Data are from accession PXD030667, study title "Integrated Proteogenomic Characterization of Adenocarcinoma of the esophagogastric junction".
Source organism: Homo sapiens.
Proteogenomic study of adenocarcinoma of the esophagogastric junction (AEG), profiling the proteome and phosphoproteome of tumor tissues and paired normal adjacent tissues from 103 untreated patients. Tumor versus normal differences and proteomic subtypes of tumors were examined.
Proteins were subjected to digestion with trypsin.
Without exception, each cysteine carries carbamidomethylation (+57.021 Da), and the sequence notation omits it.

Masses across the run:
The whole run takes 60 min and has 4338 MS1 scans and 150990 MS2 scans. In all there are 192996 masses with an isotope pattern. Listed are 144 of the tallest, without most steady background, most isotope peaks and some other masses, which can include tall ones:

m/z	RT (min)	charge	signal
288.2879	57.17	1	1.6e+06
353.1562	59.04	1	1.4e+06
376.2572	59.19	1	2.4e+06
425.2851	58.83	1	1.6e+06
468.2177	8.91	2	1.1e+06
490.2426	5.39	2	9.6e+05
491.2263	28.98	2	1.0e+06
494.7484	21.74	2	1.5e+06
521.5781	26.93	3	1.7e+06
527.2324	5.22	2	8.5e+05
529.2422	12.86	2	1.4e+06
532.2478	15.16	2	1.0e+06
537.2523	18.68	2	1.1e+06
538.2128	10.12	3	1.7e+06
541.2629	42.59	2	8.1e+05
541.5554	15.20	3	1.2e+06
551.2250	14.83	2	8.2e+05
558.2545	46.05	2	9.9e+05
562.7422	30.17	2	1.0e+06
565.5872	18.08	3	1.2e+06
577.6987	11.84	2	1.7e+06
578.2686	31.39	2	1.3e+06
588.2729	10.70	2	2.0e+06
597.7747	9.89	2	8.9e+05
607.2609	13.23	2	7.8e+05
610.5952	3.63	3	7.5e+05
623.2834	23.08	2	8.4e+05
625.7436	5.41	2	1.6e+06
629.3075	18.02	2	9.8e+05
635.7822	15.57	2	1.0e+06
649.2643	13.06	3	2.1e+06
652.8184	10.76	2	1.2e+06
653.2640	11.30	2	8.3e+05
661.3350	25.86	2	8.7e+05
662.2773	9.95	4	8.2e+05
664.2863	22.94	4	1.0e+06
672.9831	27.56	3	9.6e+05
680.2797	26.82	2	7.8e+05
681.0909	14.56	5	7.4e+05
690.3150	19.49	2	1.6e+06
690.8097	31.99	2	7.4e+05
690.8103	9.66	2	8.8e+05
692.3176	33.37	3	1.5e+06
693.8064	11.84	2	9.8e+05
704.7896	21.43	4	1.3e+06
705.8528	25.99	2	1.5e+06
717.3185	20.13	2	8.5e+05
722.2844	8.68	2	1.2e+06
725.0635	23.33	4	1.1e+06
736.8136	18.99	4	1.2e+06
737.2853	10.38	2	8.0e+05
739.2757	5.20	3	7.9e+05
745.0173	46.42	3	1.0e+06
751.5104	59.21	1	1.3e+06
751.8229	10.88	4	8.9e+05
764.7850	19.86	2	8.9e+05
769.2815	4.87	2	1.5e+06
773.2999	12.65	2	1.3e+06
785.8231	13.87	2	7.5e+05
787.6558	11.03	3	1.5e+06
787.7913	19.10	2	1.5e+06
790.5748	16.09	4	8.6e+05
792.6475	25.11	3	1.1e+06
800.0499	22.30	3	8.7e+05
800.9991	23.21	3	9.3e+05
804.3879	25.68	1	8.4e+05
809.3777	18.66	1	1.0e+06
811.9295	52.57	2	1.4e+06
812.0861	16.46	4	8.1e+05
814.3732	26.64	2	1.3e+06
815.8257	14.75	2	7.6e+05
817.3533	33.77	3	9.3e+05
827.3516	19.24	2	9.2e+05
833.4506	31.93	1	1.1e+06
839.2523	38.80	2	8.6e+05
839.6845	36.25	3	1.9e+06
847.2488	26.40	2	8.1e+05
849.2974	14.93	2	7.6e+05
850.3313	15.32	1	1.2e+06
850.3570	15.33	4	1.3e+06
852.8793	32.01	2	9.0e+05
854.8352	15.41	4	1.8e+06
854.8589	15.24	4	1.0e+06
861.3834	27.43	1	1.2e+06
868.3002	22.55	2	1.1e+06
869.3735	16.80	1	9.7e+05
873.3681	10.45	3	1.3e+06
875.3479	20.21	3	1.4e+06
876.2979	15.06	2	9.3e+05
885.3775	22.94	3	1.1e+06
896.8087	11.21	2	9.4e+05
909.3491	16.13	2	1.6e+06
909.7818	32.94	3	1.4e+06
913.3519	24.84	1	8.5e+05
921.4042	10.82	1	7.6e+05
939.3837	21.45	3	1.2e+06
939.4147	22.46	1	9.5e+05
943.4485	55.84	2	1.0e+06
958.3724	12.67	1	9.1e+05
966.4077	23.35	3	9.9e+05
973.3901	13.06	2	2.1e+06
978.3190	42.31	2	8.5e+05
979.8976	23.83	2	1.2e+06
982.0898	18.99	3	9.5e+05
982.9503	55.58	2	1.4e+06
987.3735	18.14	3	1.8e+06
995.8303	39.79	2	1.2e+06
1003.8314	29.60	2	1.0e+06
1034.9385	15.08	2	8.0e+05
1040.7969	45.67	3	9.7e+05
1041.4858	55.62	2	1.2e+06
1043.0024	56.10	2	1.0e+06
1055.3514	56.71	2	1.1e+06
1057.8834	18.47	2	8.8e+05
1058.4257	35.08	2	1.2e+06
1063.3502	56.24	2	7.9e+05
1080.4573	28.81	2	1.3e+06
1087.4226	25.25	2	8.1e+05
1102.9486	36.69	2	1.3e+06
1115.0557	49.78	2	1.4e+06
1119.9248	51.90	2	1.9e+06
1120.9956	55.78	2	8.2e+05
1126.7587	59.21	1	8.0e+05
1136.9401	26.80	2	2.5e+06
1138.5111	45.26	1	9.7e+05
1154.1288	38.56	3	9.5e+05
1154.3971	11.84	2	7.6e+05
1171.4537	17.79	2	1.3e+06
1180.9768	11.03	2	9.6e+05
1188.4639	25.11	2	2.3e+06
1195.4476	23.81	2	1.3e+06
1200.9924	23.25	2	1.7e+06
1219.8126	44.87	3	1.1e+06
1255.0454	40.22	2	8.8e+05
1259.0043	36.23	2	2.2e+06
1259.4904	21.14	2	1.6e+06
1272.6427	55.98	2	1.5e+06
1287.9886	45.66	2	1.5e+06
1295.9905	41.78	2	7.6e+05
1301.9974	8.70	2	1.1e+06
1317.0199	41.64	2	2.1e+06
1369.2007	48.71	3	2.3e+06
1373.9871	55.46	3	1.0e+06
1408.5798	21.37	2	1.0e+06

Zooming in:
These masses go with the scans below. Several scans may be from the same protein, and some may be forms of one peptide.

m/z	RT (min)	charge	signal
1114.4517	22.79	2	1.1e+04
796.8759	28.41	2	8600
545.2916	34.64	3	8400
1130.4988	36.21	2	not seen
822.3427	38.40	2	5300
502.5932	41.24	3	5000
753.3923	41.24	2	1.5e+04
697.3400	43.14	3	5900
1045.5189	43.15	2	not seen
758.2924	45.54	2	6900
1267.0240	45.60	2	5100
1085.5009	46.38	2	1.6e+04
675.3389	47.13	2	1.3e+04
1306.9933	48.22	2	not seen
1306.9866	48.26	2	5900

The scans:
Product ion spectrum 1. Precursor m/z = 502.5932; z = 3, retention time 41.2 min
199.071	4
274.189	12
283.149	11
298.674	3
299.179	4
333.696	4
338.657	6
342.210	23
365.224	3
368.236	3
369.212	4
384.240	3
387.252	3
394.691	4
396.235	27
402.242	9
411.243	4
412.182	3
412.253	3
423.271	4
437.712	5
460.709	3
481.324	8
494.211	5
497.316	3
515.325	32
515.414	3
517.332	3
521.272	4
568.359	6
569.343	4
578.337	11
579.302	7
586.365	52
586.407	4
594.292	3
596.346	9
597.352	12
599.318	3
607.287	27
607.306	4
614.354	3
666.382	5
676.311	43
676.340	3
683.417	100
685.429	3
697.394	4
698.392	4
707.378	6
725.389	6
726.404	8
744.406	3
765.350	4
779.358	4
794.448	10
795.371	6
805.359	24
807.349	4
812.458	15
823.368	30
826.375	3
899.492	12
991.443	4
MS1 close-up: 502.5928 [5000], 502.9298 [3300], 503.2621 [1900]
Fragment ions:
mz,ion
274.189,y2 +VR
402.242,y3 +Q
515.325,y4 +I
586.365,y5 +A
683.417,y6 +P
342.210,y6++
812.458,y7 +E
899.492,y8 +S
494.211,b4
607.306,b5 +L
823.368,b7 +SE
412.182,b7++
460.709,b8++ +P
991.443,b9 +A
497.316,y4-H2O
569.343,y5-NH3
666.382,y6-NH3
333.696,y6-NH3++
794.448,y7-H2O
283.149,b3-H3PO4
396.235,b4-H3PO4
596.346,b6-H3PO4
676.311,b6-H2O
298.674,b6-H3PO4++
338.657,b6-H2O++
725.389,b7-H3PO4
805.359,b7-H2O
579.302,a5
795.371,a7
412.253,internal AIQV
Peptide matches:
1. RGS[+79.9663]LLSEPAIQVR: very high
Source protein: Kinesin-like protein KIF13B (KIF13B, Q9NQT8)

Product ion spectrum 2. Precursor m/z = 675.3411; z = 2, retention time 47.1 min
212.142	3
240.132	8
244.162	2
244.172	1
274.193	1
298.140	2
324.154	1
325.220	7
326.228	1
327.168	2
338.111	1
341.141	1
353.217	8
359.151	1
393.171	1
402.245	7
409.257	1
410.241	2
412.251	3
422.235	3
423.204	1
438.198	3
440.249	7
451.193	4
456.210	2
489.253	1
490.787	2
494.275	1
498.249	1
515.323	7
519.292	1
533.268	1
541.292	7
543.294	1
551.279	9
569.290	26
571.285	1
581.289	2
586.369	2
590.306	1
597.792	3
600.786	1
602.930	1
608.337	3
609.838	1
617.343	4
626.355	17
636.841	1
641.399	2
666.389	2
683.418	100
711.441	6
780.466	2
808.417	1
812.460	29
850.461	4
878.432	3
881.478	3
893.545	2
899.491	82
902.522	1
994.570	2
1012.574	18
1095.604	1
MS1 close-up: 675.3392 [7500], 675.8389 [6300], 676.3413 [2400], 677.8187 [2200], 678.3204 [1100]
Against scan 1, the neutral mass is about 156.09 Da lighter. Shared peaks include scan 1's y3, y4, y5, y6, y7 and y8.
Fragment ions:
mz,ion
402.245,y3 +QVR
515.323,y4 +I
586.369,y5 +A
683.418,y6 +P
812.460,y7 +E
899.491,y8 +S
1012.574,y9 +L
338.111,b3 +GS[+79.9663]L
451.193,b4 +L
666.389,y6-NH3
881.478,y8-H2O
994.570,y9-H2O
240.132,b3-H3PO4
353.217,b4-H3PO4
440.249,b5-H3PO4
569.290,b6-H3PO4
850.461,b9-H3PO4
626.355,parent-H3PO4++
298.140,internal EPA
410.241,internal PAIQ
412.251,internal AIQV
Peptide matches:
1. GS[+79.9663]LLSEPAIQVR: very high
Source protein: Kinesin-like protein KIF13B (KIF13B, Q9NQT8)

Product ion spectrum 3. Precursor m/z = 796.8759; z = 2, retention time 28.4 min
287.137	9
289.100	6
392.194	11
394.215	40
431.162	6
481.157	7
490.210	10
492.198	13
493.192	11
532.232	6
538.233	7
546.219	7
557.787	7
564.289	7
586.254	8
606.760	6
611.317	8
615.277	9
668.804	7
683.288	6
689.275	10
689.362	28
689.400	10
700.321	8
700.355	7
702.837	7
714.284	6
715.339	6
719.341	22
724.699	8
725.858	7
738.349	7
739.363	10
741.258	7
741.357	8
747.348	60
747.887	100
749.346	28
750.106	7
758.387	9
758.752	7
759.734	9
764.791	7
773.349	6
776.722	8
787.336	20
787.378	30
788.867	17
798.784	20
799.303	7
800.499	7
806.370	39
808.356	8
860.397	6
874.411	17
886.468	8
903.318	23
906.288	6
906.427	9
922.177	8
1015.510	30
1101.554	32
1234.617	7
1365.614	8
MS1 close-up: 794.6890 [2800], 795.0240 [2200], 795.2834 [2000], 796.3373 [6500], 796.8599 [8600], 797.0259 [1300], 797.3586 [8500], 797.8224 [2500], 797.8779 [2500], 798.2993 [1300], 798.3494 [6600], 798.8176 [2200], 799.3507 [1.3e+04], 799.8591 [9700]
Fragment ions:
mz,ion
392.194,y3 +MNK
719.341,y6 +PTE
806.370,y7 +S
1101.554,y10 +PVV
1365.614,y12 +PS[+79.9663]
492.198,b4
787.378,b7 +PVV
874.411,b8 +S
394.215,b4-H3PO4
689.400,b7-H3PO4
1234.617,b12-H3PO4
747.887,parent-H3PO4++
Peptide matches:
1. RAPS[+79.9663]PVVSPTEMNK: high
Source protein: SH3 and multiple ankyrin repeat domains protein 2 (SHANK2, Q9UPX8)

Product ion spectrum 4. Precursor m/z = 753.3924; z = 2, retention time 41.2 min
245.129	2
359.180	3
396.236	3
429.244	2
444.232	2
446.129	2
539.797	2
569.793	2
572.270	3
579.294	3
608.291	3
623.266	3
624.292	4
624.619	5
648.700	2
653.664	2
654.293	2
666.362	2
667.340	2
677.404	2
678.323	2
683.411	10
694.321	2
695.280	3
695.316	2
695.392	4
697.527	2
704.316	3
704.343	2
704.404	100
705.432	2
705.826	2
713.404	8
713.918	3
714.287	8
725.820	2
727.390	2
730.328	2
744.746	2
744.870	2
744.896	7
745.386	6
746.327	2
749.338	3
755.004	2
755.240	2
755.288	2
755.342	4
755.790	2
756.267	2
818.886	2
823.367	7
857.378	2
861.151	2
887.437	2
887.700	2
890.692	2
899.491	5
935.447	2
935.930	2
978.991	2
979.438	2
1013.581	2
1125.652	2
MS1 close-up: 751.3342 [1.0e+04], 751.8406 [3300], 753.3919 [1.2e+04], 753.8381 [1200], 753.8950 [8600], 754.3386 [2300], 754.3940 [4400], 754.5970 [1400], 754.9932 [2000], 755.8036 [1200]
Same neutral mass as scan 1, in a different charge state and at about the same time. The peaks in common include that scan's b7, y6 and y8.
Fragment ions:
mz,ion
683.411,y6
899.491,y8 +SE
1125.652,y10 +LL
694.321,b6
823.367,b7 +E
396.236,b4-H3PO4
608.291,b11-NH3++
704.404,parent-H3PO4++
744.870,parent-NH3++
Peptide matches:
1. RGS[+79.9663]LLSEPAIQVR: high
Source protein: Kinesin-like protein KIF13B (KIF13B, Q9NQT8)

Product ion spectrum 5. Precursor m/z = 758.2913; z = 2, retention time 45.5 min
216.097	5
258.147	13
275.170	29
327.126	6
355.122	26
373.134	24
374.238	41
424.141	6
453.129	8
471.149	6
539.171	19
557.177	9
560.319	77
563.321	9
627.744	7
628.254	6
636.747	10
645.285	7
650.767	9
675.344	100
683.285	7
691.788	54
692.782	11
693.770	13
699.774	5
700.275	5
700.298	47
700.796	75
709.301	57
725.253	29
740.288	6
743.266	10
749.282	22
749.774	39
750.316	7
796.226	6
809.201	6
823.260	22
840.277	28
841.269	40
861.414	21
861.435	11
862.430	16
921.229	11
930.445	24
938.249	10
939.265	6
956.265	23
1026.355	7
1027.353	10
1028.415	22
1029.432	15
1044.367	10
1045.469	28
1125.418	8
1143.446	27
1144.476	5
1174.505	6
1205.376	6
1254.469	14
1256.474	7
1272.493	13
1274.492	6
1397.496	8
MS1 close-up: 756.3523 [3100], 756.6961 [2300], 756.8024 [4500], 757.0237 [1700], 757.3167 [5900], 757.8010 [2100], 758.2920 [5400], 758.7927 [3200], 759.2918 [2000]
Fragment ions:
mz,ion
275.170,y2 +QK
374.238,y3 +V
560.319,y4 +W
675.344,y5 +D
1028.415,y7 +S[+79.9663]W
1143.446,y8 +D
1272.493,y9 +E
636.747,y9++
693.770,y10++ +N
373.134,b3 +ENE
956.265,b7
258.147,y2-NH3
930.445,y7-H3PO4
1045.469,y8-H3PO4
1174.505,y9-H3PO4
1254.469,y9-H2O
627.744,y9-H2O++
355.122,b3-H2O
557.177,b5-H3PO4
743.266,b6-H3PO4
938.249,b7-H2O
1044.367,b8-H3PO4
216.097,a2
709.301,parent-H3PO4++
749.282,parent-H2O++
749.774,parent-NH3++
Peptide matches:
1. ENEDS[+79.9663]WDWVQK: very high
Source protein: Integrin alpha-9 (ITGA9, Q13797)

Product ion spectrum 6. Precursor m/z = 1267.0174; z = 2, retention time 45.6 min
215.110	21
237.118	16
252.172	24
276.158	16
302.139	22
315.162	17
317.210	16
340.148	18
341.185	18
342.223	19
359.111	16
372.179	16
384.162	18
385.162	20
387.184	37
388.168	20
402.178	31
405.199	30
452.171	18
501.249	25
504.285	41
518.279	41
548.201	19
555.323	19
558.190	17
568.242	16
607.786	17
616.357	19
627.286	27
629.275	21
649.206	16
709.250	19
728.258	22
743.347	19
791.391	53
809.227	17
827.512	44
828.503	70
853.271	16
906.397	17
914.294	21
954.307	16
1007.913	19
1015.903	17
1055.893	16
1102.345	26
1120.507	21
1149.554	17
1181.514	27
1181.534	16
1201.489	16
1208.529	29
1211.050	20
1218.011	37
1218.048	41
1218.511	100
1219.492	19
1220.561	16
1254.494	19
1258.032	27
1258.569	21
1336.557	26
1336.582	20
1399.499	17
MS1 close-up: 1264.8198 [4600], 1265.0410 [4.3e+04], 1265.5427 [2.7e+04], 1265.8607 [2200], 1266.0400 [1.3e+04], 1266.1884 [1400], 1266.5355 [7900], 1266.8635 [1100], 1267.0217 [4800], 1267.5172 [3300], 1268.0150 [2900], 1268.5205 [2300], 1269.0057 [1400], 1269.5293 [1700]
Fragment ions:
mz,ion
276.158,y2 +EK
405.199,y3 +E
518.279,y4 +I
791.391,y6 +CI
1181.534,y10
402.178,b3 +HYT
501.249,b4 +V
387.184,y3-H2O
388.168,y3-NH3
384.162,b3-H2O
627.286,b6-H3PO4
1254.494,b11-H3PO4
1055.893,b18-H2O++
1218.011,parent-H3PO4++
372.179,internal IEE
1218.511,parent-H3PO4++ 13C
Peptide matches:
1. HYTVGS[+79.9663]YDSFDTSSDCIIEEK: moderate
2. HYTVGSYDS[+79.9663]FDTSSDCIIEEK: very low
Source protein: SH3 and multiple ankyrin repeat domains protein 2 (SHANK2, Q9UPX8)

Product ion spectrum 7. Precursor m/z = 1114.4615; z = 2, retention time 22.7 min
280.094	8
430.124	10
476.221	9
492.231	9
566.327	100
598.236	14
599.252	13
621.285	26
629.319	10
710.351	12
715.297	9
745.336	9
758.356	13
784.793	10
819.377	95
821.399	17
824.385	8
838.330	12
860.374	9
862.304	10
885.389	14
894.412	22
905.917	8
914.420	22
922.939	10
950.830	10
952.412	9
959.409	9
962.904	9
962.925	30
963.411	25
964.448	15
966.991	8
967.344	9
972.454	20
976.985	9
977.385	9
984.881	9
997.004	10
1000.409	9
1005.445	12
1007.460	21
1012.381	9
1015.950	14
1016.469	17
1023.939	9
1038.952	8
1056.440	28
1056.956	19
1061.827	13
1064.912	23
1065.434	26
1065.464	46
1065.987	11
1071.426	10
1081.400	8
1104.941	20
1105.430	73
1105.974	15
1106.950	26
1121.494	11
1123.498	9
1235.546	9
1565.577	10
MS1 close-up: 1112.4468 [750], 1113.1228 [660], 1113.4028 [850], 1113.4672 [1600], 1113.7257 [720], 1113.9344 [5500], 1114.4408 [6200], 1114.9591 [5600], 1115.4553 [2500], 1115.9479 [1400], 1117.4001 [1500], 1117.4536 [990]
Fragment ions:
mz,ion
621.285,y6
819.377,y8 +PT
1121.494,y11 +SSQ
1235.546,y12 +N
962.925,y18++
1016.469,y10-H2O
758.356,y15-NH3++
964.448,y19-H3PO4++
598.236,b6-H3PO4
862.304,b8-H2O
1065.464,parent-H3PO4++
1105.974,parent-NH3++
Peptide matches:
1. SDTPQS[+79.9663]PSLNSSQPTNSADSK: moderate
2. S[+79.9663]DTPQSPSLNSSQPTNSADSK: very low
3. SDTPQSPS[+79.9663]LNSSQPTNSADSK: very low
4. SDT[+79.9663]PQSPSLNSSQPTNSADSK: very low
Source protein: SH3 and multiple ankyrin repeat domains protein 2 (SHANK2, Q9UPX8)

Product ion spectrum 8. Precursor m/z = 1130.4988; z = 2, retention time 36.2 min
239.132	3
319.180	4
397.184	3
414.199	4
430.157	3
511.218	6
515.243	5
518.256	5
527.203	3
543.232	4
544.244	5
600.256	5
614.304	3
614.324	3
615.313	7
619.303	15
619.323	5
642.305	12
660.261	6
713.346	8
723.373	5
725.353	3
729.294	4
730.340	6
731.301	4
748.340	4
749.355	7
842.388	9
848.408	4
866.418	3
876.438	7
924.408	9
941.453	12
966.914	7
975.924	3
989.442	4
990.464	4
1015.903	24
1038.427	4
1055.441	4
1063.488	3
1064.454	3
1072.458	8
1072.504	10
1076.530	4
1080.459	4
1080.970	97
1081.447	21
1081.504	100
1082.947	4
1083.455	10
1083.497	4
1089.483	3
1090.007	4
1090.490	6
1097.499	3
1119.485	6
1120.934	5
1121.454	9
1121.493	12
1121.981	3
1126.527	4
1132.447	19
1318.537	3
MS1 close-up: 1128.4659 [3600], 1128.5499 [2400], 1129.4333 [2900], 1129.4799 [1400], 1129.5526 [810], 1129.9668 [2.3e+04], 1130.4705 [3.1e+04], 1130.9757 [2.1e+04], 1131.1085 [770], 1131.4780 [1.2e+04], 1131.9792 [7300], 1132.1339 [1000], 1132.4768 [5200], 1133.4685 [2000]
Fragment ions:
mz,ion
518.256,y4
619.303,y5 +T
748.340,y6 +E
876.438,y7 +K
1038.427,y18++
414.199,b5
543.232,b6 +E
642.305,b7 +V
713.346,b8 +A
842.388,b9 +E
941.453,b10 +V
730.340,y6-H2O
725.353,y12-H3PO4++
989.442,y18-H3PO4++
515.243,a6
1081.504,parent-H3PO4++
1121.493,parent-H2O++
1121.981,parent-NH3++
Peptide matches:
1. IAGGDEVAEVS[+79.9663]FEKETQENK: very high
Source protein: Kinesin-like protein KIF13B (KIF13B, Q9NQT8)

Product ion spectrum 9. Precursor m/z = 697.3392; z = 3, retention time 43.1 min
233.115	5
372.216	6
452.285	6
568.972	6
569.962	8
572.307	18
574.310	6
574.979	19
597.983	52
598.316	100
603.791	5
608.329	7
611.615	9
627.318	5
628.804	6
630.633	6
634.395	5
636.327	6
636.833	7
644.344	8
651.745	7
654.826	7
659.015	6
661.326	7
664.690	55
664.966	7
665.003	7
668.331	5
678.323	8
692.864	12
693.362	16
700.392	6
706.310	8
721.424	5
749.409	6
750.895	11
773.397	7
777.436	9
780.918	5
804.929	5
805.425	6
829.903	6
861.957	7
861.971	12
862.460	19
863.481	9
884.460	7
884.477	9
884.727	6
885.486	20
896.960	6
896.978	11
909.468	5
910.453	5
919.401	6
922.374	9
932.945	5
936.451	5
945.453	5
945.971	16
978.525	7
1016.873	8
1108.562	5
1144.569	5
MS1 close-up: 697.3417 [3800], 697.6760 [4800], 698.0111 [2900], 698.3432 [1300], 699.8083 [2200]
Fragment ions:
mz,ion
572.307,y6
700.392,y7 +K
884.477,y9 +PS
636.327,y12++ +QQM
692.864,y13++ +L
749.409,y14++ +L
861.971,y16++ +PQ
574.979,y16+++
945.453,y17++ +S[+79.9663]
706.310,b6
627.318,y12-H2O++
804.929,y15-NH3++
936.451,y17-H2O++
608.329,b6-H3PO4
721.424,b7-H3PO4
1108.562,b10-H3PO4
678.323,a6
664.690,parent-H3PO4+++
452.285,internal PQLL
636.833,y12++ 13C
693.362,y13++ 13C
805.425,y15-NH3++ 13C
Peptide matches:
1. SLS[+79.9663]PQLLQQMPSKPEGAAK: moderate
2. S[+79.9663]LSPQLLQQMPSKPEGAAK: very low
Source protein: SH3 and multiple ankyrin repeat domains protein 2 (SHANK2, Q9UPX8)

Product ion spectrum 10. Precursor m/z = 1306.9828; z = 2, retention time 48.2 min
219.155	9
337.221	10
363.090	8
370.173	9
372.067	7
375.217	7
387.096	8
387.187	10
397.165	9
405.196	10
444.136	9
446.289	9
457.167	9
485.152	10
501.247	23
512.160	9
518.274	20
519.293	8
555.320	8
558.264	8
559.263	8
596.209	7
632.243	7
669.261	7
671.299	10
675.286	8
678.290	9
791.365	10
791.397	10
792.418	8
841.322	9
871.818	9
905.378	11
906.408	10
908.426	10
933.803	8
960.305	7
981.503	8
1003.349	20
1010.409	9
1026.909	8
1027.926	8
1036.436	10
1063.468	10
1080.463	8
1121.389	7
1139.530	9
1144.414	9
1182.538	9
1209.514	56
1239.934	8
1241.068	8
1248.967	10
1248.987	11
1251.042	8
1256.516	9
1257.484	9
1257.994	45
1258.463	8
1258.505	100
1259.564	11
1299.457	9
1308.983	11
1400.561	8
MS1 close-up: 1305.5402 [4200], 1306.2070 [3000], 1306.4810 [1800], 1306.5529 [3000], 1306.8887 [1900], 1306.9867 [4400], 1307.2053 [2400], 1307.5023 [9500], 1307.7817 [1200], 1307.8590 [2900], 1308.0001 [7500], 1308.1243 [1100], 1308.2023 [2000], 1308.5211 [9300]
Fragment ions:
mz,ion
405.196,y3 +EEK
518.274,y4 +I
791.397,y6 +CI
906.408,y7 +D
501.247,b4
558.264,b5 +G
1003.349,b8 +S[+79.9663]YD
387.187,y3-H2O
1063.468,y9-NH3
905.378,b8-H3PO4
1257.994,parent-H3PO4++
1258.505,parent-H3PO4++ 13C
Peptide matches:
1. HYTVGS[+79.9663]YDS[+79.9663]FDTSSDCIIEEK: very low
2. HYTVGS[+79.9663]YDSFDTSS[+79.9663]DCIIEEK: very low
3. HYTVGS[+79.9663]YDSFDT[+79.9663]SSDCIIEEK: very low
4. HYTVGS[+79.9663]YDSFDTS[+79.9663]SDCIIEEK: very low
Source protein: SH3 and multiple ankyrin repeat domains protein 2 (SHANK2, Q9UPX8), if the peptide is right

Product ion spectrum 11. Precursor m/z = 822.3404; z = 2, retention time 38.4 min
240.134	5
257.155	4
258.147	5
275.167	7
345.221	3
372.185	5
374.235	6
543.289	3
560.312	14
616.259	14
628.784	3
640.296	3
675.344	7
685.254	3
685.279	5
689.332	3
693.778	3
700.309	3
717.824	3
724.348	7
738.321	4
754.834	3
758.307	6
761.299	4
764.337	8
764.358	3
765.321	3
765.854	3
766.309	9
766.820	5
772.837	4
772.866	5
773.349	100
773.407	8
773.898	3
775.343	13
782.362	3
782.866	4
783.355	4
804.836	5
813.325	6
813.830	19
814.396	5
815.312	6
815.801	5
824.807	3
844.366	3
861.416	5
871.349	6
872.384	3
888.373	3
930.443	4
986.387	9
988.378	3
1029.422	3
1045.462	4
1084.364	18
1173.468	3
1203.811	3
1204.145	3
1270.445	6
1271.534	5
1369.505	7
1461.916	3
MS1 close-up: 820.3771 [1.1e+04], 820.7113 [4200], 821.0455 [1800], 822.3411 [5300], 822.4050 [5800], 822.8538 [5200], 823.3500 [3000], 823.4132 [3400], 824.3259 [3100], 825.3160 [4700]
Against scan 5, the neutral mass is about 128.10 Da heavier. Recurring here: that scan's y2, y3, y4, y5 and y10++. Moved by the same mass: scan 5's b7 to 1084.364 (b8 here).
Fragment ions:
mz,ion
275.167,y2 +QK
374.235,y3 +V
560.312,y4 +W
675.344,y5 +D
861.416,y6 +W
693.778,y10++
758.307,y11++ +E
258.147,b2 +KE
372.185,b3 +N
616.259,b5 +ED
1084.364,b8 +S[+79.9663]WD
1270.445,b9 +W
1369.505,b10 +V
685.254,b10++
543.289,y4-NH3
930.443,y7-H3PO4
1045.462,y8-H3PO4
240.134,b2-H2O
685.279,b6-H3PO4
871.349,b7-H3PO4
986.387,b8-H3PO4
1271.534,b10-H3PO4
700.309,b11-H3PO4++
773.349,parent-H3PO4++
813.325,parent-H2O++
813.830,parent-NH3++
Peptide matches:
1. KENEDS[+79.9663]WDWVQK: very high
Source protein: Integrin alpha-9 (ITGA9, Q13797)

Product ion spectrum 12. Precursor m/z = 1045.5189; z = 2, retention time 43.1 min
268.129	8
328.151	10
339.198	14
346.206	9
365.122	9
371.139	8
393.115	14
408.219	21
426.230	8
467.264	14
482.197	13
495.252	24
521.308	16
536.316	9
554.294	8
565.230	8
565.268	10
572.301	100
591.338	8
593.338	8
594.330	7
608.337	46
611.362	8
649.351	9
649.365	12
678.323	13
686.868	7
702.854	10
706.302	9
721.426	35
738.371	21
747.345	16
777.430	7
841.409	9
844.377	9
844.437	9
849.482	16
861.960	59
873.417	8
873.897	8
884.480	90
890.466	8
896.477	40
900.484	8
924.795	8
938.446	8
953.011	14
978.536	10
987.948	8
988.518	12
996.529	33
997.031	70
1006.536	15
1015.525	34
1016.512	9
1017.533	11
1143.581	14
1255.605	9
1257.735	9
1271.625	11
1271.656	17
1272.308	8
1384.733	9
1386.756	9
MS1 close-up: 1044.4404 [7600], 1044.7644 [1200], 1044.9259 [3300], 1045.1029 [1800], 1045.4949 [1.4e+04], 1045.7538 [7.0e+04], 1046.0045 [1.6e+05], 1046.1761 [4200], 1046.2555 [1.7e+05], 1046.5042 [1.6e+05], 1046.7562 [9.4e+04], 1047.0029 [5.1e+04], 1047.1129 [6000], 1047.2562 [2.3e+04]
Fragment ions:
mz,ion
346.206,y4
572.301,y6 +PE
884.480,y9 +PSK
1015.525,y10 +M
1143.581,y11 +Q
1271.656,y12 +Q
1384.733,y13 +L
861.960,y16++ +PQL
554.294,y6-H2O
896.477,y17-H3PO4++
953.011,y18-H3PO4++
495.252,b5-H3PO4
608.337,b6-H3PO4
721.426,b7-H3PO4
849.482,b8-H3PO4
996.529,parent-H3PO4++
393.115,internal S[+79.9663]PQ
997.031,parent-H3PO4++ 13C
Peptide matches:
1. SLS[+79.9663]PQLLQQMPSKPEGAAK: moderate
2. S[+79.9663]LSPQLLQQMPSKPEGAAK: very low
Source protein: SH3 and multiple ankyrin repeat domains protein 2 (SHANK2, Q9UPX8)

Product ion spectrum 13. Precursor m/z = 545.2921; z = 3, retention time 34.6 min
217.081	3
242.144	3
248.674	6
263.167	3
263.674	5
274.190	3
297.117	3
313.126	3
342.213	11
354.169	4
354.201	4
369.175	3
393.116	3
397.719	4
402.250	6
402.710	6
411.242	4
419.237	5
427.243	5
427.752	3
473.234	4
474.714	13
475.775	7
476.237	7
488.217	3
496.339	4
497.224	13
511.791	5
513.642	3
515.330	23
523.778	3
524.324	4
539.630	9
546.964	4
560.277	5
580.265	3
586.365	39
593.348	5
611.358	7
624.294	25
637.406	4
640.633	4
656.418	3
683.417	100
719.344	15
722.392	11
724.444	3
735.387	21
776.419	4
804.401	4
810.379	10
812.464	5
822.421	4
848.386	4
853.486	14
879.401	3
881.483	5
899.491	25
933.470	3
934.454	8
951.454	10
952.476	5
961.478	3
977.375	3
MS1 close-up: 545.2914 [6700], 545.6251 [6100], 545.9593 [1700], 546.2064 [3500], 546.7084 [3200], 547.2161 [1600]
Against scan 4, the neutral mass is about 128.08 Da heavier. Shared peaks include that scan's y6 and y8. Moved by the same mass: scan 4's b6 to 822.421 (b7 here), b7 to 951.454 (b8 here).
Fragment ions:
mz,ion
274.190,y2 +VR
402.250,y3 +Q
515.330,y4 +I
586.365,y5 +A
683.417,y6 +P
342.213,y6++
812.464,y7 +E
899.491,y8 +S
735.387,b6
822.421,b7 +S
951.454,b8 +E
476.237,b8++
560.277,b10++ +PA
881.483,y8-H2O
411.242,b4-H3PO4
524.324,b5-H3PO4
637.406,b6-H3PO4
724.444,b7-H3PO4
804.401,b7-H2O
402.710,b7-H2O++
853.486,b8-H3PO4
933.470,b8-H2O
934.454,b8-NH3
427.243,b8-H3PO4++
475.775,b9-H3PO4++
539.630,parent-NH3+++
217.081,internal SE
Peptide matches:
1. KRGS[+79.9663]LLSEPAIQVR: very high
Source protein: Kinesin-like protein KIF13B (KIF13B, Q9NQT8)

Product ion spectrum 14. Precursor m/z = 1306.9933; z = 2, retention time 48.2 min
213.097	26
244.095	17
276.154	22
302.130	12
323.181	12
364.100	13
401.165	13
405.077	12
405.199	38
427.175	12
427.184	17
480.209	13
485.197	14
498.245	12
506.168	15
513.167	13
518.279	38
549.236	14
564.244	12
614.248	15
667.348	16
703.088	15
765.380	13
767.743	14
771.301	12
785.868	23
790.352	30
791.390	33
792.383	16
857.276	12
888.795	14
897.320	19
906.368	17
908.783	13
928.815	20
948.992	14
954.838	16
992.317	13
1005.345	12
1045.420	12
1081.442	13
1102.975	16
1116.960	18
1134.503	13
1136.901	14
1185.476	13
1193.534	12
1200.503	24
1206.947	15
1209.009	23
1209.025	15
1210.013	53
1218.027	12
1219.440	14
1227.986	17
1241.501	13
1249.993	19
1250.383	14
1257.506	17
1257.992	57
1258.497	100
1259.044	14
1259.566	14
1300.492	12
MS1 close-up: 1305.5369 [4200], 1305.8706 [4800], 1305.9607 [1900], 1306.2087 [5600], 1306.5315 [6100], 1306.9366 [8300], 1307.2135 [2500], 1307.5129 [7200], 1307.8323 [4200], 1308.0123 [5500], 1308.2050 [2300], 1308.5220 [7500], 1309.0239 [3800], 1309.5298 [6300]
Fragment ions: none
Peptide matches: not identified

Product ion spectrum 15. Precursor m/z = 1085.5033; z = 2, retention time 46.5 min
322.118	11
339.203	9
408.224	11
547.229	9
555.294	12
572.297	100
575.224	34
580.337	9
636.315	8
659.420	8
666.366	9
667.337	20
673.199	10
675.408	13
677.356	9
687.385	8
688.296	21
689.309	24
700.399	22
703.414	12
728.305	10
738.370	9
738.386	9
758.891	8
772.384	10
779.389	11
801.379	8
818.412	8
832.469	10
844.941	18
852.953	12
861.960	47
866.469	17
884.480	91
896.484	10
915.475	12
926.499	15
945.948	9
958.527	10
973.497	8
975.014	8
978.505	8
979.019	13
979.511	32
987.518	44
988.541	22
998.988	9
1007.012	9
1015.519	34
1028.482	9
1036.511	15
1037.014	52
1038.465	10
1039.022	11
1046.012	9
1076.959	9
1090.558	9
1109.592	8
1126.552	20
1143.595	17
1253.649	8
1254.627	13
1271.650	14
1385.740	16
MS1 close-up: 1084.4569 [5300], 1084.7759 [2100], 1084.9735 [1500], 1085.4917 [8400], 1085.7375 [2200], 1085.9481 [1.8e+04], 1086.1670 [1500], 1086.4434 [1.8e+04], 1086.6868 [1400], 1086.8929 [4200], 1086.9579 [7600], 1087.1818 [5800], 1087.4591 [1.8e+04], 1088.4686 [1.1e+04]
Fragment ions:
mz,ion
572.297,y6
700.399,y7 +K
884.480,y9 +PS
1015.519,y10 +M
1143.595,y11 +Q
1271.650,y12 +Q
636.315,y12++
861.960,y16++
673.199,b5
866.469,y9-H2O
1126.552,y11-NH3
1253.649,y12-H2O
1254.627,y12-NH3
852.953,y16-H2O++
896.484,y17-H3PO4++
575.224,b5-H3PO4
688.296,b6-H3PO4
801.379,b7-H3PO4
1036.511,parent-H3PO4++
339.203,internal PQL
Peptide matches:
1. S[+79.9663]LS[+79.9663]PQLLQQMPSKPEGAAK: very high
Source protein: SH3 and multiple ankyrin repeat domains protein 2 (SHANK2, Q9UPX8)

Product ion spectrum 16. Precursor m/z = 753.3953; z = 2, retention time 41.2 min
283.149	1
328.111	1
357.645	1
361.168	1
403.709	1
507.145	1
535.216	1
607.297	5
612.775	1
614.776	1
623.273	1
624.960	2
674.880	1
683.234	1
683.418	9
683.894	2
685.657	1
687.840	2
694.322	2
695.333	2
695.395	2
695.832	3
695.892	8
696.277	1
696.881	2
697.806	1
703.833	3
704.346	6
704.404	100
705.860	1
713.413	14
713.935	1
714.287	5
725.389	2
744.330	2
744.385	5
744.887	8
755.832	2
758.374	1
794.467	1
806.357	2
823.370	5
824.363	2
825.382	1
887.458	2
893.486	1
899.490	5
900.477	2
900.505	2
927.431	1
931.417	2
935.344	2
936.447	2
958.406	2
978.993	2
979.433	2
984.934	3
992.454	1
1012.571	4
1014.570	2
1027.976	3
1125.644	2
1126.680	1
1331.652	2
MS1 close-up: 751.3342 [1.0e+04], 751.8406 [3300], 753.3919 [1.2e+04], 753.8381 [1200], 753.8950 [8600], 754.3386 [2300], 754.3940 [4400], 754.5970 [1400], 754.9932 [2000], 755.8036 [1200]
The same precursor as scan 4 and at about the same time. Shared peaks include scan 4's b6, b7, y6, y8 and y10.
Fragment ions:
mz,ion
683.418,y6
899.490,y8 +SE
1012.571,y9 +L
1125.644,y10 +L
607.297,b5
694.322,b6 +S
823.370,b7 +E
1331.652,b12
794.467,y7-H2O
283.149,b3-H3PO4
725.389,b7-H3PO4
806.357,b7-NH3
893.486,b9-H3PO4
704.404,parent-H3PO4++
744.385,parent-H2O++
744.887,parent-NH3++
Peptide matches:
1. RGS[+79.9663]LLSEPAIQVR: very high
Source protein: Kinesin-like protein KIF13B (KIF13B, Q9NQT8)

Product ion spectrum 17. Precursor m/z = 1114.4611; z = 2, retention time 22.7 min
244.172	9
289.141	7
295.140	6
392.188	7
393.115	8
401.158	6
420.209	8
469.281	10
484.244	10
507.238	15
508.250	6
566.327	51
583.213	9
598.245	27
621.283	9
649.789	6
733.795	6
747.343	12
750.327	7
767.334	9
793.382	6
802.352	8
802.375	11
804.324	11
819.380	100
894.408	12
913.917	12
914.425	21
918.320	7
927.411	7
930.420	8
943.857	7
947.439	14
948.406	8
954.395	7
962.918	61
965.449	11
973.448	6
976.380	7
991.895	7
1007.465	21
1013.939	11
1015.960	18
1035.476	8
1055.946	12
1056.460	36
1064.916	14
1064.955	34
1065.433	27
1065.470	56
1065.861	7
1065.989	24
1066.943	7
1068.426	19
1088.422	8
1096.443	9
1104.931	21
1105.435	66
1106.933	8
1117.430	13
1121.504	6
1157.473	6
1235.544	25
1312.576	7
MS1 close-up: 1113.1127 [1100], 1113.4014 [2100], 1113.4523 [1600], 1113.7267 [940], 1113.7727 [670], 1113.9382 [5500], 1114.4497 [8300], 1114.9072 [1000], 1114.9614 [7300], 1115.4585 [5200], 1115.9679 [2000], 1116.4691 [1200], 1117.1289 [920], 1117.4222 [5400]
Fragment ions:
mz,ion
420.209,y4
507.238,y5 +S
621.283,y6 +N
819.380,y8 +PT
947.439,y9 +Q
1121.504,y11 +SS
1235.544,y12 +N
962.918,y18++
802.352,y8-NH3
930.420,y9-NH3
913.917,y18-H3PO4++
954.395,y18-NH3++
598.245,b6-H3PO4
1065.470,parent-H3PO4++
393.115,internal PQS[+79.9663]
914.425,y18-H3PO4++ 13C
Peptide matches:
1. SDTPQS[+79.9663]PSLNSSQPTNSADSK: moderate
2. SDTPQSPS[+79.9663]LNSSQPTNSADSK: very low
Source protein: SH3 and multiple ankyrin repeat domains protein 2 (SHANK2, Q9UPX8)

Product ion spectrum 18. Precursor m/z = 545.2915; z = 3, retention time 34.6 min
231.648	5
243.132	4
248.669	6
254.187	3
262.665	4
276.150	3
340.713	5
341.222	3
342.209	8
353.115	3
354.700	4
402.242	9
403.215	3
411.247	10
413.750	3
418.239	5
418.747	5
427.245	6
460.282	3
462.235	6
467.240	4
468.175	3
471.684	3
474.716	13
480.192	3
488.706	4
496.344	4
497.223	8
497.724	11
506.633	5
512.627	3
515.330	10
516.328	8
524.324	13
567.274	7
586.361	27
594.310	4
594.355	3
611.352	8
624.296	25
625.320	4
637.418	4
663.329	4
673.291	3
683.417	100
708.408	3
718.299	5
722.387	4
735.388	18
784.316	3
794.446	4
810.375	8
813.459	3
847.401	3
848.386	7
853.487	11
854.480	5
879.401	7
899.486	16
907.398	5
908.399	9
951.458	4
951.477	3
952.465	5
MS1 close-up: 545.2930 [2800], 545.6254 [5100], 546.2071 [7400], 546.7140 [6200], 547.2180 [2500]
Same precursor as scan 13 and at about the same time. Shared peaks include that scan's b6, b8, y3, y4, y5, y6, y6++ and y8.
Fragment ions:
mz,ion
402.242,y3 +QVR
515.330,y4 +I
586.361,y5 +A
683.417,y6 +P
342.209,y6++
899.486,y8 +SE
735.388,b6
951.458,b8 +SE
794.446,y7-H2O
411.247,b4-H3PO4
524.324,b5-H3PO4
262.665,b5-H3PO4++
637.418,b6-H3PO4
853.487,b8-H3PO4
427.245,b8-H3PO4++
512.627,parent-H3PO4+++
Peptide matches:
1. KRGS[+79.9663]LLSEPAIQVR: very high
Source protein: Kinesin-like protein KIF13B (KIF13B, Q9NQT8)

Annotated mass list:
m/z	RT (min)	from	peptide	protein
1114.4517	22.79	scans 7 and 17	SDTPQS[+79.9663]PSLNSSQPTNSADSK (site uncertain)	SHANK2
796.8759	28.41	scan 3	RAPS[+79.9663]PVVSPTEMNK	SHANK2
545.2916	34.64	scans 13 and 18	KRGS[+79.9663]LLSEPAIQVR	KIF13B
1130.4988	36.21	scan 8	IAGGDEVAEVS[+79.9663]FEKETQENK	KIF13B
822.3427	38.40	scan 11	KENEDS[+79.9663]WDWVQK	ITGA9
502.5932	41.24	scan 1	RGS[+79.9663]LLSEPAIQVR	KIF13B
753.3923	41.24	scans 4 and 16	RGS[+79.9663]LLSEPAIQVR	KIF13B
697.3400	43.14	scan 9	SLS[+79.9663]PQLLQQMPSKPEGAAK (site uncertain)	SHANK2
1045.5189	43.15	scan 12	SLS[+79.9663]PQLLQQMPSKPEGAAK (site uncertain)	SHANK2
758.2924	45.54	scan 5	ENEDS[+79.9663]WDWVQK	ITGA9
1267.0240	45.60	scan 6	HYTVGS[+79.9663]YDSFDTSSDCIIEEK (site uncertain)	SHANK2
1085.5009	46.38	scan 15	S[+79.9663]LS[+79.9663]PQLLQQMPSKPEGAAK	SHANK2
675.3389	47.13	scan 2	GS[+79.9663]LLSEPAIQVR	KIF13B
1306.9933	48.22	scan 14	unknown	-
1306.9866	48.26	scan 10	HYTVGS[+79.9663]YDS[+79.9663]FDTSSDCIIEEK (only a guess)	SHANK2, if the peptide is right

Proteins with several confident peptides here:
- Scans 1, 2, 4, 8, 13, 16 and 18: 4 peptides of Kinesin-like protein KIF13B (KIF13B, Q9NQT8). These scans cover residues 729-742 and 848-867 of its 1826 residues.
- Scans 3, 6, 7, 9, 12, 15 and 17: 4 peptides of SH3 and multiple ankyrin repeat domains protein 2 (SHANK2, Q9UPX8). These scans cover residues 444-462, 605-625, 1443-1463 and 1706-1719 of its 1849 residues. Scan 10 may belong here too.
- Scans 5 and 11: 2 peptides of Integrin alpha-9 (ITGA9, Q13797). These scans cover residues 1022-1033 of its 1035 residues.